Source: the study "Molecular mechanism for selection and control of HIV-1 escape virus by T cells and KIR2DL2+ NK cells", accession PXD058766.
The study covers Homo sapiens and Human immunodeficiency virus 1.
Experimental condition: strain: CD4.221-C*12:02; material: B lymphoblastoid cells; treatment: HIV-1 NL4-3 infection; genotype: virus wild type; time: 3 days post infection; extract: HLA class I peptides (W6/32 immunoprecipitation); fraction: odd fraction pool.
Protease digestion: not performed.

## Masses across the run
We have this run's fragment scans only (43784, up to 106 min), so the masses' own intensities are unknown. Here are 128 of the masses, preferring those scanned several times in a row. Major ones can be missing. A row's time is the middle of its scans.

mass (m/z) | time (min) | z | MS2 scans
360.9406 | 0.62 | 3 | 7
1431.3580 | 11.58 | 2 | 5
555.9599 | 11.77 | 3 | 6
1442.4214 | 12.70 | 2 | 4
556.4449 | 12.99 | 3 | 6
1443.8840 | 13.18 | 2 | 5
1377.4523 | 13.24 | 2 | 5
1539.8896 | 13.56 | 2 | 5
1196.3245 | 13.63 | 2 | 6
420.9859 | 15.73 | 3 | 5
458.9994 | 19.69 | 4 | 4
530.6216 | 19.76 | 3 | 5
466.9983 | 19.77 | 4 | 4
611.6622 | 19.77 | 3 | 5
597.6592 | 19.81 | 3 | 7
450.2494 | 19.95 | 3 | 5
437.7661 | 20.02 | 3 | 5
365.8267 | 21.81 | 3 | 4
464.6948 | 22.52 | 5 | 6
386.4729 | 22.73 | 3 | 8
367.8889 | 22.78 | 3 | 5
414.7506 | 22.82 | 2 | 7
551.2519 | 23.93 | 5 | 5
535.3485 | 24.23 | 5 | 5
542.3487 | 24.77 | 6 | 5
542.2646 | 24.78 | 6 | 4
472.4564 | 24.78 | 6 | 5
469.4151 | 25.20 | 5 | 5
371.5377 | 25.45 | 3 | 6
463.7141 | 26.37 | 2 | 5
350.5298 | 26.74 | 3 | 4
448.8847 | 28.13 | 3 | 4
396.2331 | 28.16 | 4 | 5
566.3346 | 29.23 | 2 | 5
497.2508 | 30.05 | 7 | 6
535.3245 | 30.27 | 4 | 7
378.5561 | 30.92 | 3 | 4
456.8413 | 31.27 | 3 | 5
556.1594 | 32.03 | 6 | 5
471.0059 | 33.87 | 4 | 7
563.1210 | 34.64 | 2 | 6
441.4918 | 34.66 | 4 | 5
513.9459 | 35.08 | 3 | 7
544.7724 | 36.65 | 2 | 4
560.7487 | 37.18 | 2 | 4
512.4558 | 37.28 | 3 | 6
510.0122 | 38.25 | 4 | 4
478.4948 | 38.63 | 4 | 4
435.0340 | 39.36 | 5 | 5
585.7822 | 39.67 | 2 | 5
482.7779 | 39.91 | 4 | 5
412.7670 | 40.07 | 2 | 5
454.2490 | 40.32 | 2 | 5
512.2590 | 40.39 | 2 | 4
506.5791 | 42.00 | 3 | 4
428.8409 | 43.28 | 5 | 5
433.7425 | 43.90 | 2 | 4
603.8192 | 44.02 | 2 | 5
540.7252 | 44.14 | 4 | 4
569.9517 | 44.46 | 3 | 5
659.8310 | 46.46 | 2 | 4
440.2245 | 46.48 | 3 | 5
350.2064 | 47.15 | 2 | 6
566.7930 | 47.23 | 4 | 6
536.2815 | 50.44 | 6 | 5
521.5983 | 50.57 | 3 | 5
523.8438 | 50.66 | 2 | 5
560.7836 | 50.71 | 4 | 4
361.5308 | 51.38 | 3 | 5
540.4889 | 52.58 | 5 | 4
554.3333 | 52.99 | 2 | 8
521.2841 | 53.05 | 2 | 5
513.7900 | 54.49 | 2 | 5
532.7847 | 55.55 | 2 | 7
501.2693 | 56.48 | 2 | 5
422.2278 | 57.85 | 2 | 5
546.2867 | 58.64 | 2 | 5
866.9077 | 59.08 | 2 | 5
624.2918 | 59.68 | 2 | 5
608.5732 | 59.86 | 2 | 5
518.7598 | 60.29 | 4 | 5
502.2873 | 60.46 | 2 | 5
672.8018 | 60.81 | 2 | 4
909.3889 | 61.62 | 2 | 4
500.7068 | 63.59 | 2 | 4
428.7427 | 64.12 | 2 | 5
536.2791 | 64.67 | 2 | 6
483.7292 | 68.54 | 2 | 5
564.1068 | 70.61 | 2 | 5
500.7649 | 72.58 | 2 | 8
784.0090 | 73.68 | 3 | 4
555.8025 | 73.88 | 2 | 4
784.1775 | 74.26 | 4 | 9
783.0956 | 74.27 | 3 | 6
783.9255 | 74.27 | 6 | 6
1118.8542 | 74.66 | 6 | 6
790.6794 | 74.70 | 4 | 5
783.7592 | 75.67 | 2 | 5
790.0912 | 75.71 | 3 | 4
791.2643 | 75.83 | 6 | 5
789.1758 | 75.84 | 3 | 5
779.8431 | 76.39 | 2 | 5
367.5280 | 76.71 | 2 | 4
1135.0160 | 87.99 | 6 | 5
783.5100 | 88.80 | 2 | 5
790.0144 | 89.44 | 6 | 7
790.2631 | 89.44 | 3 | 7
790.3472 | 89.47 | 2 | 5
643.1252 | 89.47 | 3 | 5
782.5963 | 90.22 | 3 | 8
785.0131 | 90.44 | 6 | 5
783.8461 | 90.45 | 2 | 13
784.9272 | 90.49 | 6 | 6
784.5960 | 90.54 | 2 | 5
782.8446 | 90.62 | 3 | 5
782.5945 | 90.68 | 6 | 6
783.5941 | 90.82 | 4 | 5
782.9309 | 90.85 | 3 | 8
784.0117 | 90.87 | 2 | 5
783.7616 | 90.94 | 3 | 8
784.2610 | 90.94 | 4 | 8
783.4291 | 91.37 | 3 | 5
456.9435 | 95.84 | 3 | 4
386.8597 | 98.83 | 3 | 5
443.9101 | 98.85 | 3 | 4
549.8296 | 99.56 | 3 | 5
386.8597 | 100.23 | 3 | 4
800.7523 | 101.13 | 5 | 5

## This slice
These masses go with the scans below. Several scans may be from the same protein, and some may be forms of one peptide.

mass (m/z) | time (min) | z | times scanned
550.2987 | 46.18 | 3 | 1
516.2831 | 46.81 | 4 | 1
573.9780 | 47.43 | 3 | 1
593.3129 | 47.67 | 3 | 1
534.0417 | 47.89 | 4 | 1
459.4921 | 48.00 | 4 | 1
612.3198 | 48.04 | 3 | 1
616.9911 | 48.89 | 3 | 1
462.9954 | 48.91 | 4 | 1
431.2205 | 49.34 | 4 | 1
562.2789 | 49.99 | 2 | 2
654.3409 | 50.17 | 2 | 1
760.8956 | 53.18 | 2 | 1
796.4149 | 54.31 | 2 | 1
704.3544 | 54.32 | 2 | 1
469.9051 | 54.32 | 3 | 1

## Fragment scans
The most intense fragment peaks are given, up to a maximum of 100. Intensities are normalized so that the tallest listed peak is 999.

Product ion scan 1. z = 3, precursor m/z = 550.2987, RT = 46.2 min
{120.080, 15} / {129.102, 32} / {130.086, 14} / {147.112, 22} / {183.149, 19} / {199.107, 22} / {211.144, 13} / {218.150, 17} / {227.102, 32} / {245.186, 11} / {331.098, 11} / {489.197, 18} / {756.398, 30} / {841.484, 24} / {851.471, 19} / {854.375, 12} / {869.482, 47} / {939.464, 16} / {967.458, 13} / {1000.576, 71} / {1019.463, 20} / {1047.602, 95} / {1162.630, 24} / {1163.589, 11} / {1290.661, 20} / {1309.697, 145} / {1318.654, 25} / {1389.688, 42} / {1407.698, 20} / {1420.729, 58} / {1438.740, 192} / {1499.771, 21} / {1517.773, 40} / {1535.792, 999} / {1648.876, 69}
Potential peptides:
#1 LPEFDGKRFQNVAK (99%)
Source protein: Endoplasmin (HSP90B1, P14625) (or a close relative)
Peak labels:
120.08: imm(F)
129.10: y1-18
130.09: y1-17
147.11: y1
183.15: a2
199.11: internal PE-28
211.14: b2
218.15: y2
227.10: internal PE
489.20: internal PEFD
1047.60: y9
1162.63: y10
1309.70: y11
1420.73: y12-18
1438.74: y12
1517.77: y13-18
1535.79: y13
1648.88: parent

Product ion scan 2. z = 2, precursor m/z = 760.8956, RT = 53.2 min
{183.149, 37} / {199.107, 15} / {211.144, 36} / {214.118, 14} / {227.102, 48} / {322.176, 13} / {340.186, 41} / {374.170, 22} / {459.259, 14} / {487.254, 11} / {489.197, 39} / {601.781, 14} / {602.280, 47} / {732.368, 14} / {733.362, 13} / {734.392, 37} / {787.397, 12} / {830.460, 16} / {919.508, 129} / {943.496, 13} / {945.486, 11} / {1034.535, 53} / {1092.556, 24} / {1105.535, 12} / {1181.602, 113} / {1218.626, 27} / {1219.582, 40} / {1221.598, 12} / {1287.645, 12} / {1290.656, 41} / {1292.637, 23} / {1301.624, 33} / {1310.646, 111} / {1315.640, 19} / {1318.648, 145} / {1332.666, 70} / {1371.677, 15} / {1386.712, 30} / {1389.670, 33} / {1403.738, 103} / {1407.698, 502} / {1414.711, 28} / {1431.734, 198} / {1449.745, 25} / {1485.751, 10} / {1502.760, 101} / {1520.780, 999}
Compared with scan 1, this peptide measures about 128.10 Da lighter. The peaks in common include that scan's b2. Shifted by that mass: scan 1's y9 to 919.51 (y8 here), y10 to 1034.54 (y9 here), y11 to 1181.60 (y10 here), y12 to 1310.65 (y11 here), y13 to 1407.70 (y12 here).
Potential peptides:
#1 LPEFDGKRFQNVA (99%)
Source protein: Endoplasmin (HSP90B1, P14625) (or a close relative)
Peak labels:
183.15: a2
199.11: internal PE-28
211.14: b2
214.12: internal NV
227.10: internal PE
322.18: b3-18
340.19: b3
374.17: internal PEF
459.26: a4
487.25: b4
489.20: internal PEFD
602.28: b5
734.39: y6
787.40: b7
919.51: y8
943.50: b8
1034.54: y9
1181.60: y10
1218.63: b10
1292.64: y11-18
1310.65: y11
1315.64: b11-17
1332.67: b11
1403.74: a12
1407.70: y12
1414.71: b12-17
1431.73: b12
1520.78: parent

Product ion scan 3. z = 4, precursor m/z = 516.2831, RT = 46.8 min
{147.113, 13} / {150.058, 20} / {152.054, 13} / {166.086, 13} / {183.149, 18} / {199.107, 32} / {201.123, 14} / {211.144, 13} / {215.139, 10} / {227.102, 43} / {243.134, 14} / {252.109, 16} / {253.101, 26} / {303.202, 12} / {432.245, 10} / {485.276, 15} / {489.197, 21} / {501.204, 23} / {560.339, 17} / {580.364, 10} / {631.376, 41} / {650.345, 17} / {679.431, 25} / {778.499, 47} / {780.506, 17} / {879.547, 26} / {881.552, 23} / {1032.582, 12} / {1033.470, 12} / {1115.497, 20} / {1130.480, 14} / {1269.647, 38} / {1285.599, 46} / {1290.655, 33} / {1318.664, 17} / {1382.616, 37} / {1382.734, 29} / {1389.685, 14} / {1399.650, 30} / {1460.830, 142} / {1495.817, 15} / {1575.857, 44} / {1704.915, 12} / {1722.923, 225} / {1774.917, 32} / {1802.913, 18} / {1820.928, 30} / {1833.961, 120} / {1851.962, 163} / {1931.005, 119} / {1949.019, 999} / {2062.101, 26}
Against scan 1, this peptide measures about 413.23 Da heavier. Recurring here: scan 1's b2 and y1. Shifted by that mass: scan 1's y2 to 631.38 (y6 here), y9 to 1460.83 (y13 here), y10 to 1575.86 (y14 here), y11 to 1722.92 (y15 here), y12 to 1851.96 (y16 here).
Potential peptides:
#1 LPEFDGKRFQNVAKEGVK (99%)
Source protein: Endoplasmin (HSP90B1, P14625) (or a close relative)
Peak labels:
147.11: y1
183.15: a2
199.11: internal PE-28
211.14: b2
227.10: internal PE
303.20: y3
432.25: y4
489.20: internal PEFD
560.34: y5
631.38: y6
650.35: y17^3
1460.83: y13
1575.86: y14
1704.92: y15-18
1722.92: y15
1833.96: y16-18
1851.96: y16
1931.01: y17-18
1949.02: y17
2062.10: parent

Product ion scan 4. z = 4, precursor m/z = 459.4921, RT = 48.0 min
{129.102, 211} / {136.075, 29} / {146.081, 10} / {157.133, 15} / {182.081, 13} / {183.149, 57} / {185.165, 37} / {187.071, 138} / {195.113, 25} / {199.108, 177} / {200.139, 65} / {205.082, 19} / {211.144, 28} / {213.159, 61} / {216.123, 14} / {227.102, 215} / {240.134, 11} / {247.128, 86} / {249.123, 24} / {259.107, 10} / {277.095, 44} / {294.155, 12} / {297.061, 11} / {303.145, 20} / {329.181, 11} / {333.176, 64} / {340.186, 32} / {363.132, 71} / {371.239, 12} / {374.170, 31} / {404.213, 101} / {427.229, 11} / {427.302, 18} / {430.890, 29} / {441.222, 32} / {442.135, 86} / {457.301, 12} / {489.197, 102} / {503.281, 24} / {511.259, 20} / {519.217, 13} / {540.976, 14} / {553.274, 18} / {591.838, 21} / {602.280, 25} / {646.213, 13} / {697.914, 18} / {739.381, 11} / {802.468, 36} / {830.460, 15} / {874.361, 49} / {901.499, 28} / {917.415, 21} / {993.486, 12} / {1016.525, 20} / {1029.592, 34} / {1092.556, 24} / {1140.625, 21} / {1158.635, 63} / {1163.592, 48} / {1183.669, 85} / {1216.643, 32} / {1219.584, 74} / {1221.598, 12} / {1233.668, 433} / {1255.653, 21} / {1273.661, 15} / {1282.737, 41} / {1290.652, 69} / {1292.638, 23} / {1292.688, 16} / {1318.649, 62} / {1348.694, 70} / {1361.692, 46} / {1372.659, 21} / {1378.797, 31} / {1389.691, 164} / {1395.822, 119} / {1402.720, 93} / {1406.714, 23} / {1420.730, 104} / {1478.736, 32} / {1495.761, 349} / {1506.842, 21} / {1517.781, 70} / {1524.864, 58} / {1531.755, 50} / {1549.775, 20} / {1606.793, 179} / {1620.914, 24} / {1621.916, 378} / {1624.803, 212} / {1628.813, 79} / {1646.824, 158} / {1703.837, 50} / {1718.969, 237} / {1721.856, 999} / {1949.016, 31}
Relative to scan 1, the neutral mass is about 186.07 Da heavier. Shared peaks include that scan's b2. Moved by the same mass: scan 1's y1 to 333.18 (y3 here), y2 to 404.21 (y4 here), y9 to 1233.67 (y11 here), y10 to 1348.69 (y12 here), y11 to 1495.76 (y13 here).
Potential peptides:
#1 LPEFDGKRFQNVAKEG (99%)
Source protein: Endoplasmin (HSP90B1, P14625) (or a close relative)
Peak labels:
183.15: a2
187.07: y2-18
199.11: internal PE-28
200.14: internal AK
205.08: y2
211.14: b2
227.10: internal PE
329.18: internal AKE
333.18: y3
340.19: b3
374.17: internal PEF
404.21: y4
489.20: internal PEFD
503.28: y5
602.28: b5
739.38: y13-18^2
1158.64: y10-18
1216.64: y11-17
1233.67: y11
1348.69: y12
1478.74: y13-17
1495.76: y13
1606.79: y14-18
1624.80: y14
1703.84: y15-18
1721.86: y15

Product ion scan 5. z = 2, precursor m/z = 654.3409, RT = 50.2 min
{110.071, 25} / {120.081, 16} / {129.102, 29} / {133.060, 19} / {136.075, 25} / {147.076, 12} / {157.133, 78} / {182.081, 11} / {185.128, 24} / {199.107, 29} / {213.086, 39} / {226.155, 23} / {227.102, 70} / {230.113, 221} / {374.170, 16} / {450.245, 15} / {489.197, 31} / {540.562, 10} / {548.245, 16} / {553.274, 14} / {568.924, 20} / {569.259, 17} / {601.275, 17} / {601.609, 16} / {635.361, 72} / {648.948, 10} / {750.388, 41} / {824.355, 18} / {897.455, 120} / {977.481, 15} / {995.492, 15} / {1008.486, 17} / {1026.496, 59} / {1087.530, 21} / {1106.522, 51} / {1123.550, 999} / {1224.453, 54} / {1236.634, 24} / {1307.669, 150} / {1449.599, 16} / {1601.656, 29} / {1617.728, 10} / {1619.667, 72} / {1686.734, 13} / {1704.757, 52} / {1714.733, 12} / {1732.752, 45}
Potential peptides:
#1 ALPEFDGKRFQ (99%)
Source protein: Endoplasmin (HSP90B1, P14625) (or a close relative)
Peak labels:
120.08: imm(F)
147.08: y1
157.13: a2
185.13: b2
199.11: internal PE-28
227.10: internal PE
374.17: internal PEF
450.25: y3
489.20: internal PEFD
553.27: y9-18^2
635.36: y5
750.39: y6
897.46: y7
1008.49: y8-18
1026.50: y8
1106.52: y9-17
1123.55: y9
1236.63: y10
1307.67: parent

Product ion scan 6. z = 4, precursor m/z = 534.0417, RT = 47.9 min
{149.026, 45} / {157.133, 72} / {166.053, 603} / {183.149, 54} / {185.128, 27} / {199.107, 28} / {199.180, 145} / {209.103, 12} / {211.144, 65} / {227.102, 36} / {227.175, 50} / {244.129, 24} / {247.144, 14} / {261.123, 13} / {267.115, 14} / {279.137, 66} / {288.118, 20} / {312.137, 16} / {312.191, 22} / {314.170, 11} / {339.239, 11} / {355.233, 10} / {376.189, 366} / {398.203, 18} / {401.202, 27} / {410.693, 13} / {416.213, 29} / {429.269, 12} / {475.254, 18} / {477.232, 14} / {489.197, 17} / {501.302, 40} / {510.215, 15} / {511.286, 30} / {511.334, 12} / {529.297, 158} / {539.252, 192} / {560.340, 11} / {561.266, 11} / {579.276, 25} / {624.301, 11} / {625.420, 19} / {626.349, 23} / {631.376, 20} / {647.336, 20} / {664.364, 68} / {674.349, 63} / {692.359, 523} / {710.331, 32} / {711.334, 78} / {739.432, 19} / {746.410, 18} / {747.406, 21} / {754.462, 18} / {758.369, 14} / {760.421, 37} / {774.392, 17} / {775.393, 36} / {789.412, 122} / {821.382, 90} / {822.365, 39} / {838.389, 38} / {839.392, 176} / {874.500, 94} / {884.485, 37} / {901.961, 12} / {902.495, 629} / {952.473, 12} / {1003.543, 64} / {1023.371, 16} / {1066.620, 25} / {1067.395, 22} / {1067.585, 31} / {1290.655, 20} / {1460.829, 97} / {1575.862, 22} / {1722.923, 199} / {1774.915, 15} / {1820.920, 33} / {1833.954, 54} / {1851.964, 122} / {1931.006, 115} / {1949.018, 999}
Compared with scan 3, the neutral mass is about 71.03 Da heavier. Recurring here: that scan's y5, y6, y13, y14, y15, y16 and y17.
Potential peptides:
#1 ALPEFDGKRFQNVAKEGVK (90%)
Source protein: Endoplasmin (HSP90B1, P14625) (or a close relative)
Peak labels:
157.13: a2
185.13: b2
489.20: internal PEFD
560.34: y5
631.38: y6
1460.83: y13
1575.86: y14
1722.92: y15
1833.95: y16-18
1851.96: y16
1931.01: y17-18
1949.02: y17
Apparently also in the isolation window: KSAEIYPIM[+15.9949] [z=2] - y1 166.05, y2 279.14, y3 376.19, b4 416.21, b5 529.30, y4 539.25, b6 692.36, b7 789.41, b8 902.50

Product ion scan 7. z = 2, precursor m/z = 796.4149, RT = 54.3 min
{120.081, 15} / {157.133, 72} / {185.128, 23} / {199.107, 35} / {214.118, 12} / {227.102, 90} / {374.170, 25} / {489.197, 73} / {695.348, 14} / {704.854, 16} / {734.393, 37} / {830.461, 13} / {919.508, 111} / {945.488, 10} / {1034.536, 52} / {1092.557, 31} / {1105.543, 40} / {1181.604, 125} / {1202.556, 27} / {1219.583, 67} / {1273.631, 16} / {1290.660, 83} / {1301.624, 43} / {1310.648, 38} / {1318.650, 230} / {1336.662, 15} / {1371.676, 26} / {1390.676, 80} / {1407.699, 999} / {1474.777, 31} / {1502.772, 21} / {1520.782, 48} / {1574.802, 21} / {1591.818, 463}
Relative to scan 2, the neutral mass is about 71.04 Da heavier. Shared peaks include scan 2's y6, y8, y9, y10, y11 and y12. Moved by the same mass: scan 2's b12 to 1502.77 (b13 here).
Potential peptides:
#1 ALPEFDGKRFQNVA (99%)
Source protein: Endoplasmin (HSP90B1, P14625) (or a close relative)
Peak labels:
120.08: imm(F)
157.13: a2
185.13: b2
199.11: internal PE-28
214.12: internal NV
227.10: internal PE
374.17: internal PEF
489.20: internal PEFD
695.35: y12-18^2
734.39: y6
919.51: y8
1034.54: y9
1181.60: y10
1310.65: y11
1390.68: y12-17
1407.70: y12
1474.78: a13
1502.77: b13
1520.78: y13
1591.82: parent

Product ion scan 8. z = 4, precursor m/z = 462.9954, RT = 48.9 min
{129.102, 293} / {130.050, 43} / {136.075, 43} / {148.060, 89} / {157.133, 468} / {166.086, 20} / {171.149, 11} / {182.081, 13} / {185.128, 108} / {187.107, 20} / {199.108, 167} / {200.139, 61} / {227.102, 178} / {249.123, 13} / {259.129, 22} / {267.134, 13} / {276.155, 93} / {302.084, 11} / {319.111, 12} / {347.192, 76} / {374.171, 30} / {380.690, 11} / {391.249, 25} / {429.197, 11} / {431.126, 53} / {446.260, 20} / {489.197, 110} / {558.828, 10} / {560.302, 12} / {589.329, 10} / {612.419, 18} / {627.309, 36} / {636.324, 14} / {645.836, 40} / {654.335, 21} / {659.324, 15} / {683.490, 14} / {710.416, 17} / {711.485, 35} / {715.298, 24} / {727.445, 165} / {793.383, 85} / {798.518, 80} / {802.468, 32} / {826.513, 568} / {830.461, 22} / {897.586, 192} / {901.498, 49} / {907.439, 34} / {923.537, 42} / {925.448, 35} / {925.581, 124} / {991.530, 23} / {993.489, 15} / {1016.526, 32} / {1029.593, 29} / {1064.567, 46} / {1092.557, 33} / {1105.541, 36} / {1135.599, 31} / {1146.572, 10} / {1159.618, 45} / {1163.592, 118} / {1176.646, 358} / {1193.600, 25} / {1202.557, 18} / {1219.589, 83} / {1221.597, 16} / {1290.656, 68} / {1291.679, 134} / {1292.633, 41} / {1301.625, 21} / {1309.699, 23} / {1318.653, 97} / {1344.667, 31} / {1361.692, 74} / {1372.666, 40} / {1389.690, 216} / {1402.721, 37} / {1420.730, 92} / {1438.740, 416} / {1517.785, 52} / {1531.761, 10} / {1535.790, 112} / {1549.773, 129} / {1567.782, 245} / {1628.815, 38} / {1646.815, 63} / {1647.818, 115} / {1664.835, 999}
Relative to scan 7, this peptide measures about 257.14 Da heavier. Shared peaks include that scan's b2. Shifted by that mass: scan 7's y6 to 991.53 (y8 here), y8 to 1176.65 (y10 here), y9 to 1291.68 (y11 here), y10 to 1438.74 (y12 here), y11 to 1567.78 (y13 here).
Potential peptides:
#1 ALPEFDGKRFQNVAKE (99%)
Source protein: Endoplasmin (HSP90B1, P14625) (or a close relative)
Peak labels:
130.05: y1-18
148.06: y1
157.13: a2
185.13: b2
199.11: internal PE-28
200.14: internal AK
227.10: internal PE
259.13: y2-17
276.16: y2
347.19: y3
374.17: internal PEF
446.26: y4
489.20: internal PEFD
560.30: y5
636.32: b11-18^2
991.53: y8
1159.62: y10-17
1176.65: y10
1291.68: y11
1420.73: y12-18
1438.74: y12
1549.77: y13-18
1567.78: y13
1646.82: y14-18
1647.82: y14-17
1664.84: y14

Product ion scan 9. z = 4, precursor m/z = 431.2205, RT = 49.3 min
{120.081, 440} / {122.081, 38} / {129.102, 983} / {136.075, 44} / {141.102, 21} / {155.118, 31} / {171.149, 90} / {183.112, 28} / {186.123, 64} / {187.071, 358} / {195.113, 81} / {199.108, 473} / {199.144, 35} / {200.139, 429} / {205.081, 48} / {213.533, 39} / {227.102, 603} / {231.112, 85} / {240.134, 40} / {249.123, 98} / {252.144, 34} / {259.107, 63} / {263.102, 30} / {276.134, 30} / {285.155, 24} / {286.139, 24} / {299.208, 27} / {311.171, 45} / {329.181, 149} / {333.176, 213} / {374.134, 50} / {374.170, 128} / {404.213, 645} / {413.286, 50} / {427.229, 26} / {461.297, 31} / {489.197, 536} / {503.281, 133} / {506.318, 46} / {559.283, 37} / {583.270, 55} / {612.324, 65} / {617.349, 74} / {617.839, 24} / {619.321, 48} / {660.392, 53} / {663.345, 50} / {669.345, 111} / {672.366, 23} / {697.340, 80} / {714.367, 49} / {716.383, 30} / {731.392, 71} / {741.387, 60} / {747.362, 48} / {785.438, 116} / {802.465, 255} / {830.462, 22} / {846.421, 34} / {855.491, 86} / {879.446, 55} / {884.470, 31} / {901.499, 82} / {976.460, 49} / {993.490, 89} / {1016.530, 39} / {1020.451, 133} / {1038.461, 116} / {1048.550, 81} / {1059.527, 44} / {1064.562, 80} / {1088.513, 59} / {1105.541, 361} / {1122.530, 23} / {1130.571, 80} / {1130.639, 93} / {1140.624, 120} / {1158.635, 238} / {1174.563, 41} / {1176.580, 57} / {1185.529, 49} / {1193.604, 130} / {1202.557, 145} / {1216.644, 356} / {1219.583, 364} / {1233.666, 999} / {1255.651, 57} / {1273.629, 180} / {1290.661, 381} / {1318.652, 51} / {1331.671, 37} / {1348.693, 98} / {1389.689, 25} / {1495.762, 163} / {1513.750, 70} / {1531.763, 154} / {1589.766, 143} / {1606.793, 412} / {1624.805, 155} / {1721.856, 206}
Against scan 4, this peptide measures about 113.09 Da lighter. Shared peaks include scan 4's y2, y3, y4, y5, y11, y12, y13 and y14. Moved by the same mass: scan 4's b3 to 227.10 (b2 here), b5 to 489.20 (b4 here).
Potential peptides:
#1 PEFDGKRFQNVAKEG (99%)
Source protein: Endoplasmin (HSP90B1, P14625) (or a close relative)
Peak labels:
120.08: imm(F)
186.12: internal GK
187.07: y2-18
199.11: a2
200.14: internal AK
205.08: y2
227.10: b2
252.14: y5^2
263.10: internal FD
276.13: internal FQ
285.16: internal NVA
299.21: internal VAK
311.17: internal AKE-18
329.18: internal AKE
333.18: y3
374.17: b3
404.21: y4
489.20: b4
503.28: y5
1048.55: y9
1088.51: b9-17
1105.54: b9
1158.64: y10-18
1202.56: b10-17
1216.64: y11-17
1219.58: b10
1233.67: y11
1290.66: a11
1318.65: b11
1331.67: y12-17
1348.69: y12
1389.69: b12
1495.76: y13
1606.79: y14-18
1624.81: y14
1721.86: parent

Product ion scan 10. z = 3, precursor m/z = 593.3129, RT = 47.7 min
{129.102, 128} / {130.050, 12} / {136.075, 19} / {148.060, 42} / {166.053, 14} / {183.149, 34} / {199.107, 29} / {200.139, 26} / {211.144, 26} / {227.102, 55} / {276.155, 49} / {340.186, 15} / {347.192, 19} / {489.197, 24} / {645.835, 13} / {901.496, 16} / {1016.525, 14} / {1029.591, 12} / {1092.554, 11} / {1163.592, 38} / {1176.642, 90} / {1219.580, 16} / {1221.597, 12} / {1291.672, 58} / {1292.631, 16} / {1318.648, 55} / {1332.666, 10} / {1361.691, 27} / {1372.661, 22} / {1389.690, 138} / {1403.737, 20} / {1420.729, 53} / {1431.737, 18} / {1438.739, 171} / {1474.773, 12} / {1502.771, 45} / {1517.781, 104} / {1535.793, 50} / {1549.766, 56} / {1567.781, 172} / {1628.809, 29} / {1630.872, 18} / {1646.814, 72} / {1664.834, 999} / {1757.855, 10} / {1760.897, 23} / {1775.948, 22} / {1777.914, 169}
Compared with scan 4, this peptide measures about 57.02 Da lighter. Recurring here: that scan's b2 and b3. Shifted by that mass: that scan's y2 to 148.06 (y1 here), y3 to 276.16 (y2 here), y4 to 347.19 (y3 here), y11 to 1176.64 (y10 here), y12 to 1291.67 (y11 here).
Potential peptides:
#1 LPEFDGKRFQNVAKE (99%)
Source protein: Endoplasmin (HSP90B1, P14625) (or a close relative)
Peak labels:
130.05: y1-18
148.06: y1
183.15: a2
199.11: internal PE-28
200.14: internal AK
211.14: b2
227.10: internal PE
276.16: y2
340.19: b3
347.19: y3
489.20: internal PEFD
1176.64: y10
1291.67: y11
1332.67: b11
1403.74: a12
1420.73: y12-18
1431.74: b12
1438.74: y12
1474.77: a13
1502.77: b13
1549.77: y13-18
1567.78: y13
1630.87: b14
1646.81: y14-18
1664.83: y14
1777.91: parent

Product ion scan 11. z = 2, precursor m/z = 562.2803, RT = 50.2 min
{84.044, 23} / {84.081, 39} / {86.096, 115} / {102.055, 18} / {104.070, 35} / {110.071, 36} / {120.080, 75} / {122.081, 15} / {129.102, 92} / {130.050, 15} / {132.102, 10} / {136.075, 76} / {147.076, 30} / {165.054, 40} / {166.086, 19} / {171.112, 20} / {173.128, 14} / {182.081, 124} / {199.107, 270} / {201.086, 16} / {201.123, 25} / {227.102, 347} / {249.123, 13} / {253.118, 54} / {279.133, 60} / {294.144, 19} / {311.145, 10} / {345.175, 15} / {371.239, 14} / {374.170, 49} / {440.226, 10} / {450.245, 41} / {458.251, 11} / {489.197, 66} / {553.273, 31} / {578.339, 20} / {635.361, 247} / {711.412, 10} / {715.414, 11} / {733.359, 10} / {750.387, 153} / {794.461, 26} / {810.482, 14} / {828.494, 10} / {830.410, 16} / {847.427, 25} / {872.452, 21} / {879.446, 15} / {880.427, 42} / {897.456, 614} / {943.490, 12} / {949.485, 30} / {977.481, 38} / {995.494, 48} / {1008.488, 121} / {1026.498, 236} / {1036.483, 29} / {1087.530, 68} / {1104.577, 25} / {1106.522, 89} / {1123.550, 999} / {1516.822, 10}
Compared with scan 5, this peptide measures about 184.12 Da lighter. Recurring here: scan 5's y1, y3, y5, y6, y7 and y8.
Potential peptides:
#1 PEFDGKRFQ (99%)
Source protein: Endoplasmin (HSP90B1, P14625) (or a close relative)
Peak labels:
84.04: imm(E-18)
84.08: imm(K-17)
102.06: imm(E)
120.08: imm(F)
130.05: y1-17
147.08: y1
199.11: a2
227.10: b2
294.14: y2
374.17: b3
440.23: y7-18^2
450.25: y3
489.20: b4
553.27: parent-18^2
578.34: y4
635.36: y5
733.36: y6-17
750.39: y6
830.41: b7
879.45: y7-18
880.43: y7-17
897.46: y7
949.49: a8
977.48: b8
1008.49: y8-18
1026.50: y8
1123.55: parent

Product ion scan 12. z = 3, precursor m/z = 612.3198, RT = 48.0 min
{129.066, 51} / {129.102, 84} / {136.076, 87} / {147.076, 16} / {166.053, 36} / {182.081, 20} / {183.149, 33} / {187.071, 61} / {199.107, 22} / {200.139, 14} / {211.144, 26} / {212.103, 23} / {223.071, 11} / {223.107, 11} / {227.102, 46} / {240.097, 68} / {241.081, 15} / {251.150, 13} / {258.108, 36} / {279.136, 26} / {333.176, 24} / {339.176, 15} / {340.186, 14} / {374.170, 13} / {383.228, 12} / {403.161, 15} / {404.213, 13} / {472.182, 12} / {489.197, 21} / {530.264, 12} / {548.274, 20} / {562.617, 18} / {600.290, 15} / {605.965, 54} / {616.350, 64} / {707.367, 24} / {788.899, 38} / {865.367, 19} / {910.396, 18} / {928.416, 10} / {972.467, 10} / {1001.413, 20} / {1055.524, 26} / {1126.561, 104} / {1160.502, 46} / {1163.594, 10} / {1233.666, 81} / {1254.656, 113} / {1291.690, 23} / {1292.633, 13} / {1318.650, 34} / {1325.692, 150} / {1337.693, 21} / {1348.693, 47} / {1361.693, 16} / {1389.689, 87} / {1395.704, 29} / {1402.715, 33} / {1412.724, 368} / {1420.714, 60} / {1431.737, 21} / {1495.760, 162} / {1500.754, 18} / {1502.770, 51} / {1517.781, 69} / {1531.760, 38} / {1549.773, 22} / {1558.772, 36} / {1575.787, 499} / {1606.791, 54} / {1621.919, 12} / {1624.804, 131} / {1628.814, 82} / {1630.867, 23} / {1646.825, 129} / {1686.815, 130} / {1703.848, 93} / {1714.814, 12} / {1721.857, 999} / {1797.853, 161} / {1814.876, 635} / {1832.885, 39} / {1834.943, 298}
Same neutral mass as scan 4, at another charge and at about the same time. Shared peaks include that scan's b3, y3, y4, y11, y12, y13, y14 and y15.
Potential peptides:
#1 LPEFDGKRFQNVAKEG (99%)
Source protein: Endoplasmin (HSP90B1, P14625) (or a close relative)
Peak labels:
183.15: a2
187.07: y2-18
211.14: b2
333.18: y3
340.19: b3
374.17: internal PEF
404.21: y4
489.20: internal PEFD
707.37: b12-18^2
1233.67: y11
1348.69: y12
1431.74: b12
1495.76: y13
1502.77: b13
1606.79: y14-18
1624.80: y14
1630.87: b14
1703.85: y15-18
1721.86: y15
1834.94: parent

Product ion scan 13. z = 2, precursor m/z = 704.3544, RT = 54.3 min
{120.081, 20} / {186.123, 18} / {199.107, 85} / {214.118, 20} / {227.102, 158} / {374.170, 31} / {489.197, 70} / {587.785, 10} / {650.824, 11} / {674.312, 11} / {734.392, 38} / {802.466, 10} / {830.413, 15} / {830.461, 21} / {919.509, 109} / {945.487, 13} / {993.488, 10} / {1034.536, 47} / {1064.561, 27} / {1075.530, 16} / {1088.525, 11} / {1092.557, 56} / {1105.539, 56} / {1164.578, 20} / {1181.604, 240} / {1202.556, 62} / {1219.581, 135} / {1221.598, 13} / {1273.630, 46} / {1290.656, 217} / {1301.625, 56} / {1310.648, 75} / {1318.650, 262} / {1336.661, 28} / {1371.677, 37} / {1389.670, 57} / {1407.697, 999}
Relative to scan 2, this peptide measures about 113.08 Da lighter. Recurring here: that scan's y6, y8, y9, y10 and y11. Moved by the same mass: scan 2's b3 to 227.10 (b2 here), b4 to 374.17 (b3 here), b5 to 489.20 (b4 here), b7 to 674.31 (b6 here), b8 to 830.41 (b7 here).
Potential peptides:
#1 PEFDGKRFQNVA (99%)
Source protein: Endoplasmin (HSP90B1, P14625) (or a close relative)
Peak labels:
120.08: imm(F)
186.12: internal GK
199.11: a2
214.12: internal NV
227.10: b2
374.17: b3
489.20: b4
650.82: b11-18^2
674.31: b6
734.39: y6
830.41: b7
919.51: y8
1034.54: y9
1105.54: b9
1164.58: y10-17
1181.60: y10
1202.56: b10-17
1219.58: b10
1290.66: a11
1301.63: b11-17
1310.65: y11
1318.65: b11
1407.70: parent

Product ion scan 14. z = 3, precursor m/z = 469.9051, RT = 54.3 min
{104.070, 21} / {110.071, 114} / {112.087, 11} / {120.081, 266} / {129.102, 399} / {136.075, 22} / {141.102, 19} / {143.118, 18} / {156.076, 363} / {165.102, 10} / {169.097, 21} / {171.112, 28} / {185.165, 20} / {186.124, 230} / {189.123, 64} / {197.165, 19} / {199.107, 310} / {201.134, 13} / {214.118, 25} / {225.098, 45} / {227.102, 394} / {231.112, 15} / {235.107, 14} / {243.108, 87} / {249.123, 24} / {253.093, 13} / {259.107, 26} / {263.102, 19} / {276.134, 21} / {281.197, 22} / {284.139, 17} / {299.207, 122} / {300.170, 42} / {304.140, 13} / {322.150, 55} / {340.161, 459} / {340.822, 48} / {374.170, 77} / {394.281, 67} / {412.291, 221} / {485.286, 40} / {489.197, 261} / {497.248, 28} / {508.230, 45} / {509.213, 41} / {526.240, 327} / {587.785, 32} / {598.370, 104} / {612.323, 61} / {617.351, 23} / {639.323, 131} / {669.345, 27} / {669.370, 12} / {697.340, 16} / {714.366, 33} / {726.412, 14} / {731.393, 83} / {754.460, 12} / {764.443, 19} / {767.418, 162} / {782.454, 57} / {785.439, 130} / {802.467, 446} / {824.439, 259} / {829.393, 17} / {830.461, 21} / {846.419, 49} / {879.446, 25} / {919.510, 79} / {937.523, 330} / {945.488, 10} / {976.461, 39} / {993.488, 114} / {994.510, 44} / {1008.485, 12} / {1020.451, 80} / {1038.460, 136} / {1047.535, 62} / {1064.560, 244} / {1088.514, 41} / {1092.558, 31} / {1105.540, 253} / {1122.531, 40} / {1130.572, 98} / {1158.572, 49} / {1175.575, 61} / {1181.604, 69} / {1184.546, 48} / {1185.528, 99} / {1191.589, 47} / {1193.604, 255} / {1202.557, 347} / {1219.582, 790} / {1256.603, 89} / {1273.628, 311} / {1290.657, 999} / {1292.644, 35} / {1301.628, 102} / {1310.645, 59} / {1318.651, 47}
Same neutral mass as scan 13, at another charge and at about the same time. The peaks in common include that scan's b3, b4, b9, b10, b11, y8, y10 and y11.
Potential peptides:
#1 PEFDGKRFQNVA (99%)
Source protein: Endoplasmin (HSP90B1, P14625) (or a close relative)
Peak labels:
112.09: imm(R-17)
120.08: imm(F)
171.11: y2-18
189.12: y2
199.11: a2
227.10: b2
374.17: b3
489.20: b4
919.51: y8
1088.51: b9-17
1105.54: b9
1181.60: y10
1191.59: a10
1202.56: b10-17
1219.58: b10
1290.66: a11
1292.64: y11-18
1301.63: b11-17
1310.65: y11
1318.65: b11

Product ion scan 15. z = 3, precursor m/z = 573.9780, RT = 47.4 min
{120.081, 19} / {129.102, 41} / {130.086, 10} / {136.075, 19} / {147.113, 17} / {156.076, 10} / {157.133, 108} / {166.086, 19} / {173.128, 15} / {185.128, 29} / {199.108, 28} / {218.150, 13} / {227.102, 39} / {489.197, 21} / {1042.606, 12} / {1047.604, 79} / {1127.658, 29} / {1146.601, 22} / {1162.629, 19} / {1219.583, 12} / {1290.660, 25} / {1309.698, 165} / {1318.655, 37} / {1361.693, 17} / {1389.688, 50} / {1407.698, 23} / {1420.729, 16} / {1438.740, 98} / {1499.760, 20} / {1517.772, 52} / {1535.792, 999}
Against scan 1, the neutral mass is about 71.04 Da heavier. Recurring here: scan 1's y1, y2, y9, y10, y11, y12 and y13.
Potential peptides:
#1 ALPEFDGKRFQNVAK (99%)
Source protein: Endoplasmin (HSP90B1, P14625) (or a close relative)
Peak labels:
120.08: imm(F)
129.10: y1-18
130.09: y1-17
147.11: y1
157.13: a2
185.13: b2
199.11: internal PE-28
218.15: y2
227.10: internal PE
489.20: internal PEFD
1047.60: y9
1162.63: y10
1309.70: y11
1420.73: y12-18
1438.74: y12
1517.77: y13-18
1535.79: y13

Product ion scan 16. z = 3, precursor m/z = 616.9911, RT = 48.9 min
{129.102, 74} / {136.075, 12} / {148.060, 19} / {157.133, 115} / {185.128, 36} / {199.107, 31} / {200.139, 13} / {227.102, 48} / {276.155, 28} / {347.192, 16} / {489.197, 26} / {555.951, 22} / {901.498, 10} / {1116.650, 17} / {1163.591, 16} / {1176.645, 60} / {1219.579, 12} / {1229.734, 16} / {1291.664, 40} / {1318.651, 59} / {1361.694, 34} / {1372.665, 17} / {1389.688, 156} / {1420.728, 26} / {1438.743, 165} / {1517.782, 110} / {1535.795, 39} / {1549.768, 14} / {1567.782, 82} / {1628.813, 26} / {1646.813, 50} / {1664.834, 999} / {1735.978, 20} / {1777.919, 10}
Same neutral mass as scan 8, in a different charge state and at about the same time. Recurring here: that scan's y1, y2, y3, y10, y11, y12, y13 and y14.
Potential peptides:
#1 ALPEFDGKRFQNVAKE (99%)
Source protein: Endoplasmin (HSP90B1, P14625) (or a close relative)
Peak labels:
148.06: y1
157.13: a2
185.13: b2
199.11: internal PE-28
200.14: internal AK
227.10: internal PE
276.16: y2
347.19: y3
489.20: internal PEFD
1176.65: y10
1291.66: y11
1420.73: y12-18
1438.74: y12
1549.77: y13-18
1567.78: y13
1646.81: y14-18
1664.83: y14
1777.92: y15

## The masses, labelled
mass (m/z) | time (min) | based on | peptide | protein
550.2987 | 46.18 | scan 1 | LPEFDGKRFQNVAK | HSP90B1 (or a close relative)
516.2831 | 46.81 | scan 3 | LPEFDGKRFQNVAKEGVK | HSP90B1 (or a close relative)
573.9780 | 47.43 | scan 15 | ALPEFDGKRFQNVAK | HSP90B1 (or a close relative)
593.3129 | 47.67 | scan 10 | LPEFDGKRFQNVAKE | HSP90B1 (or a close relative)
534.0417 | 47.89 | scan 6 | ALPEFDGKRFQNVAKEGVK | HSP90B1 (or a close relative)
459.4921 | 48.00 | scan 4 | LPEFDGKRFQNVAKEG | HSP90B1 (or a close relative)
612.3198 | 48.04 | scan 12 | LPEFDGKRFQNVAKEG | HSP90B1 (or a close relative)
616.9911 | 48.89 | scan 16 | ALPEFDGKRFQNVAKE | HSP90B1 (or a close relative)
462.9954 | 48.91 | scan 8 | ALPEFDGKRFQNVAKE | HSP90B1 (or a close relative)
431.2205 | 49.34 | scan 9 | PEFDGKRFQNVAKEG | HSP90B1 (or a close relative)
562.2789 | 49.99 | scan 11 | PEFDGKRFQ | HSP90B1 (or a close relative)
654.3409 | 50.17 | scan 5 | ALPEFDGKRFQ | HSP90B1 (or a close relative)
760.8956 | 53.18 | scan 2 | LPEFDGKRFQNVA | HSP90B1 (or a close relative)
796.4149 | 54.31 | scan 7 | ALPEFDGKRFQNVA | HSP90B1 (or a close relative)
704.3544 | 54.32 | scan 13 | PEFDGKRFQNVA | HSP90B1 (or a close relative)
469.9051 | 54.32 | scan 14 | PEFDGKRFQNVA | HSP90B1 (or a close relative)

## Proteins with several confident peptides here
- Scans 1, 2, 3, 4, 5, 6, 7, 8, 9, 10, 11, 12, 13, 14, 15 and 16: 13 peptides of Endoplasmin (HSP90B1, P14625). These scans cover residues 579-597 of its 803 residues. Each could also come from a close relative.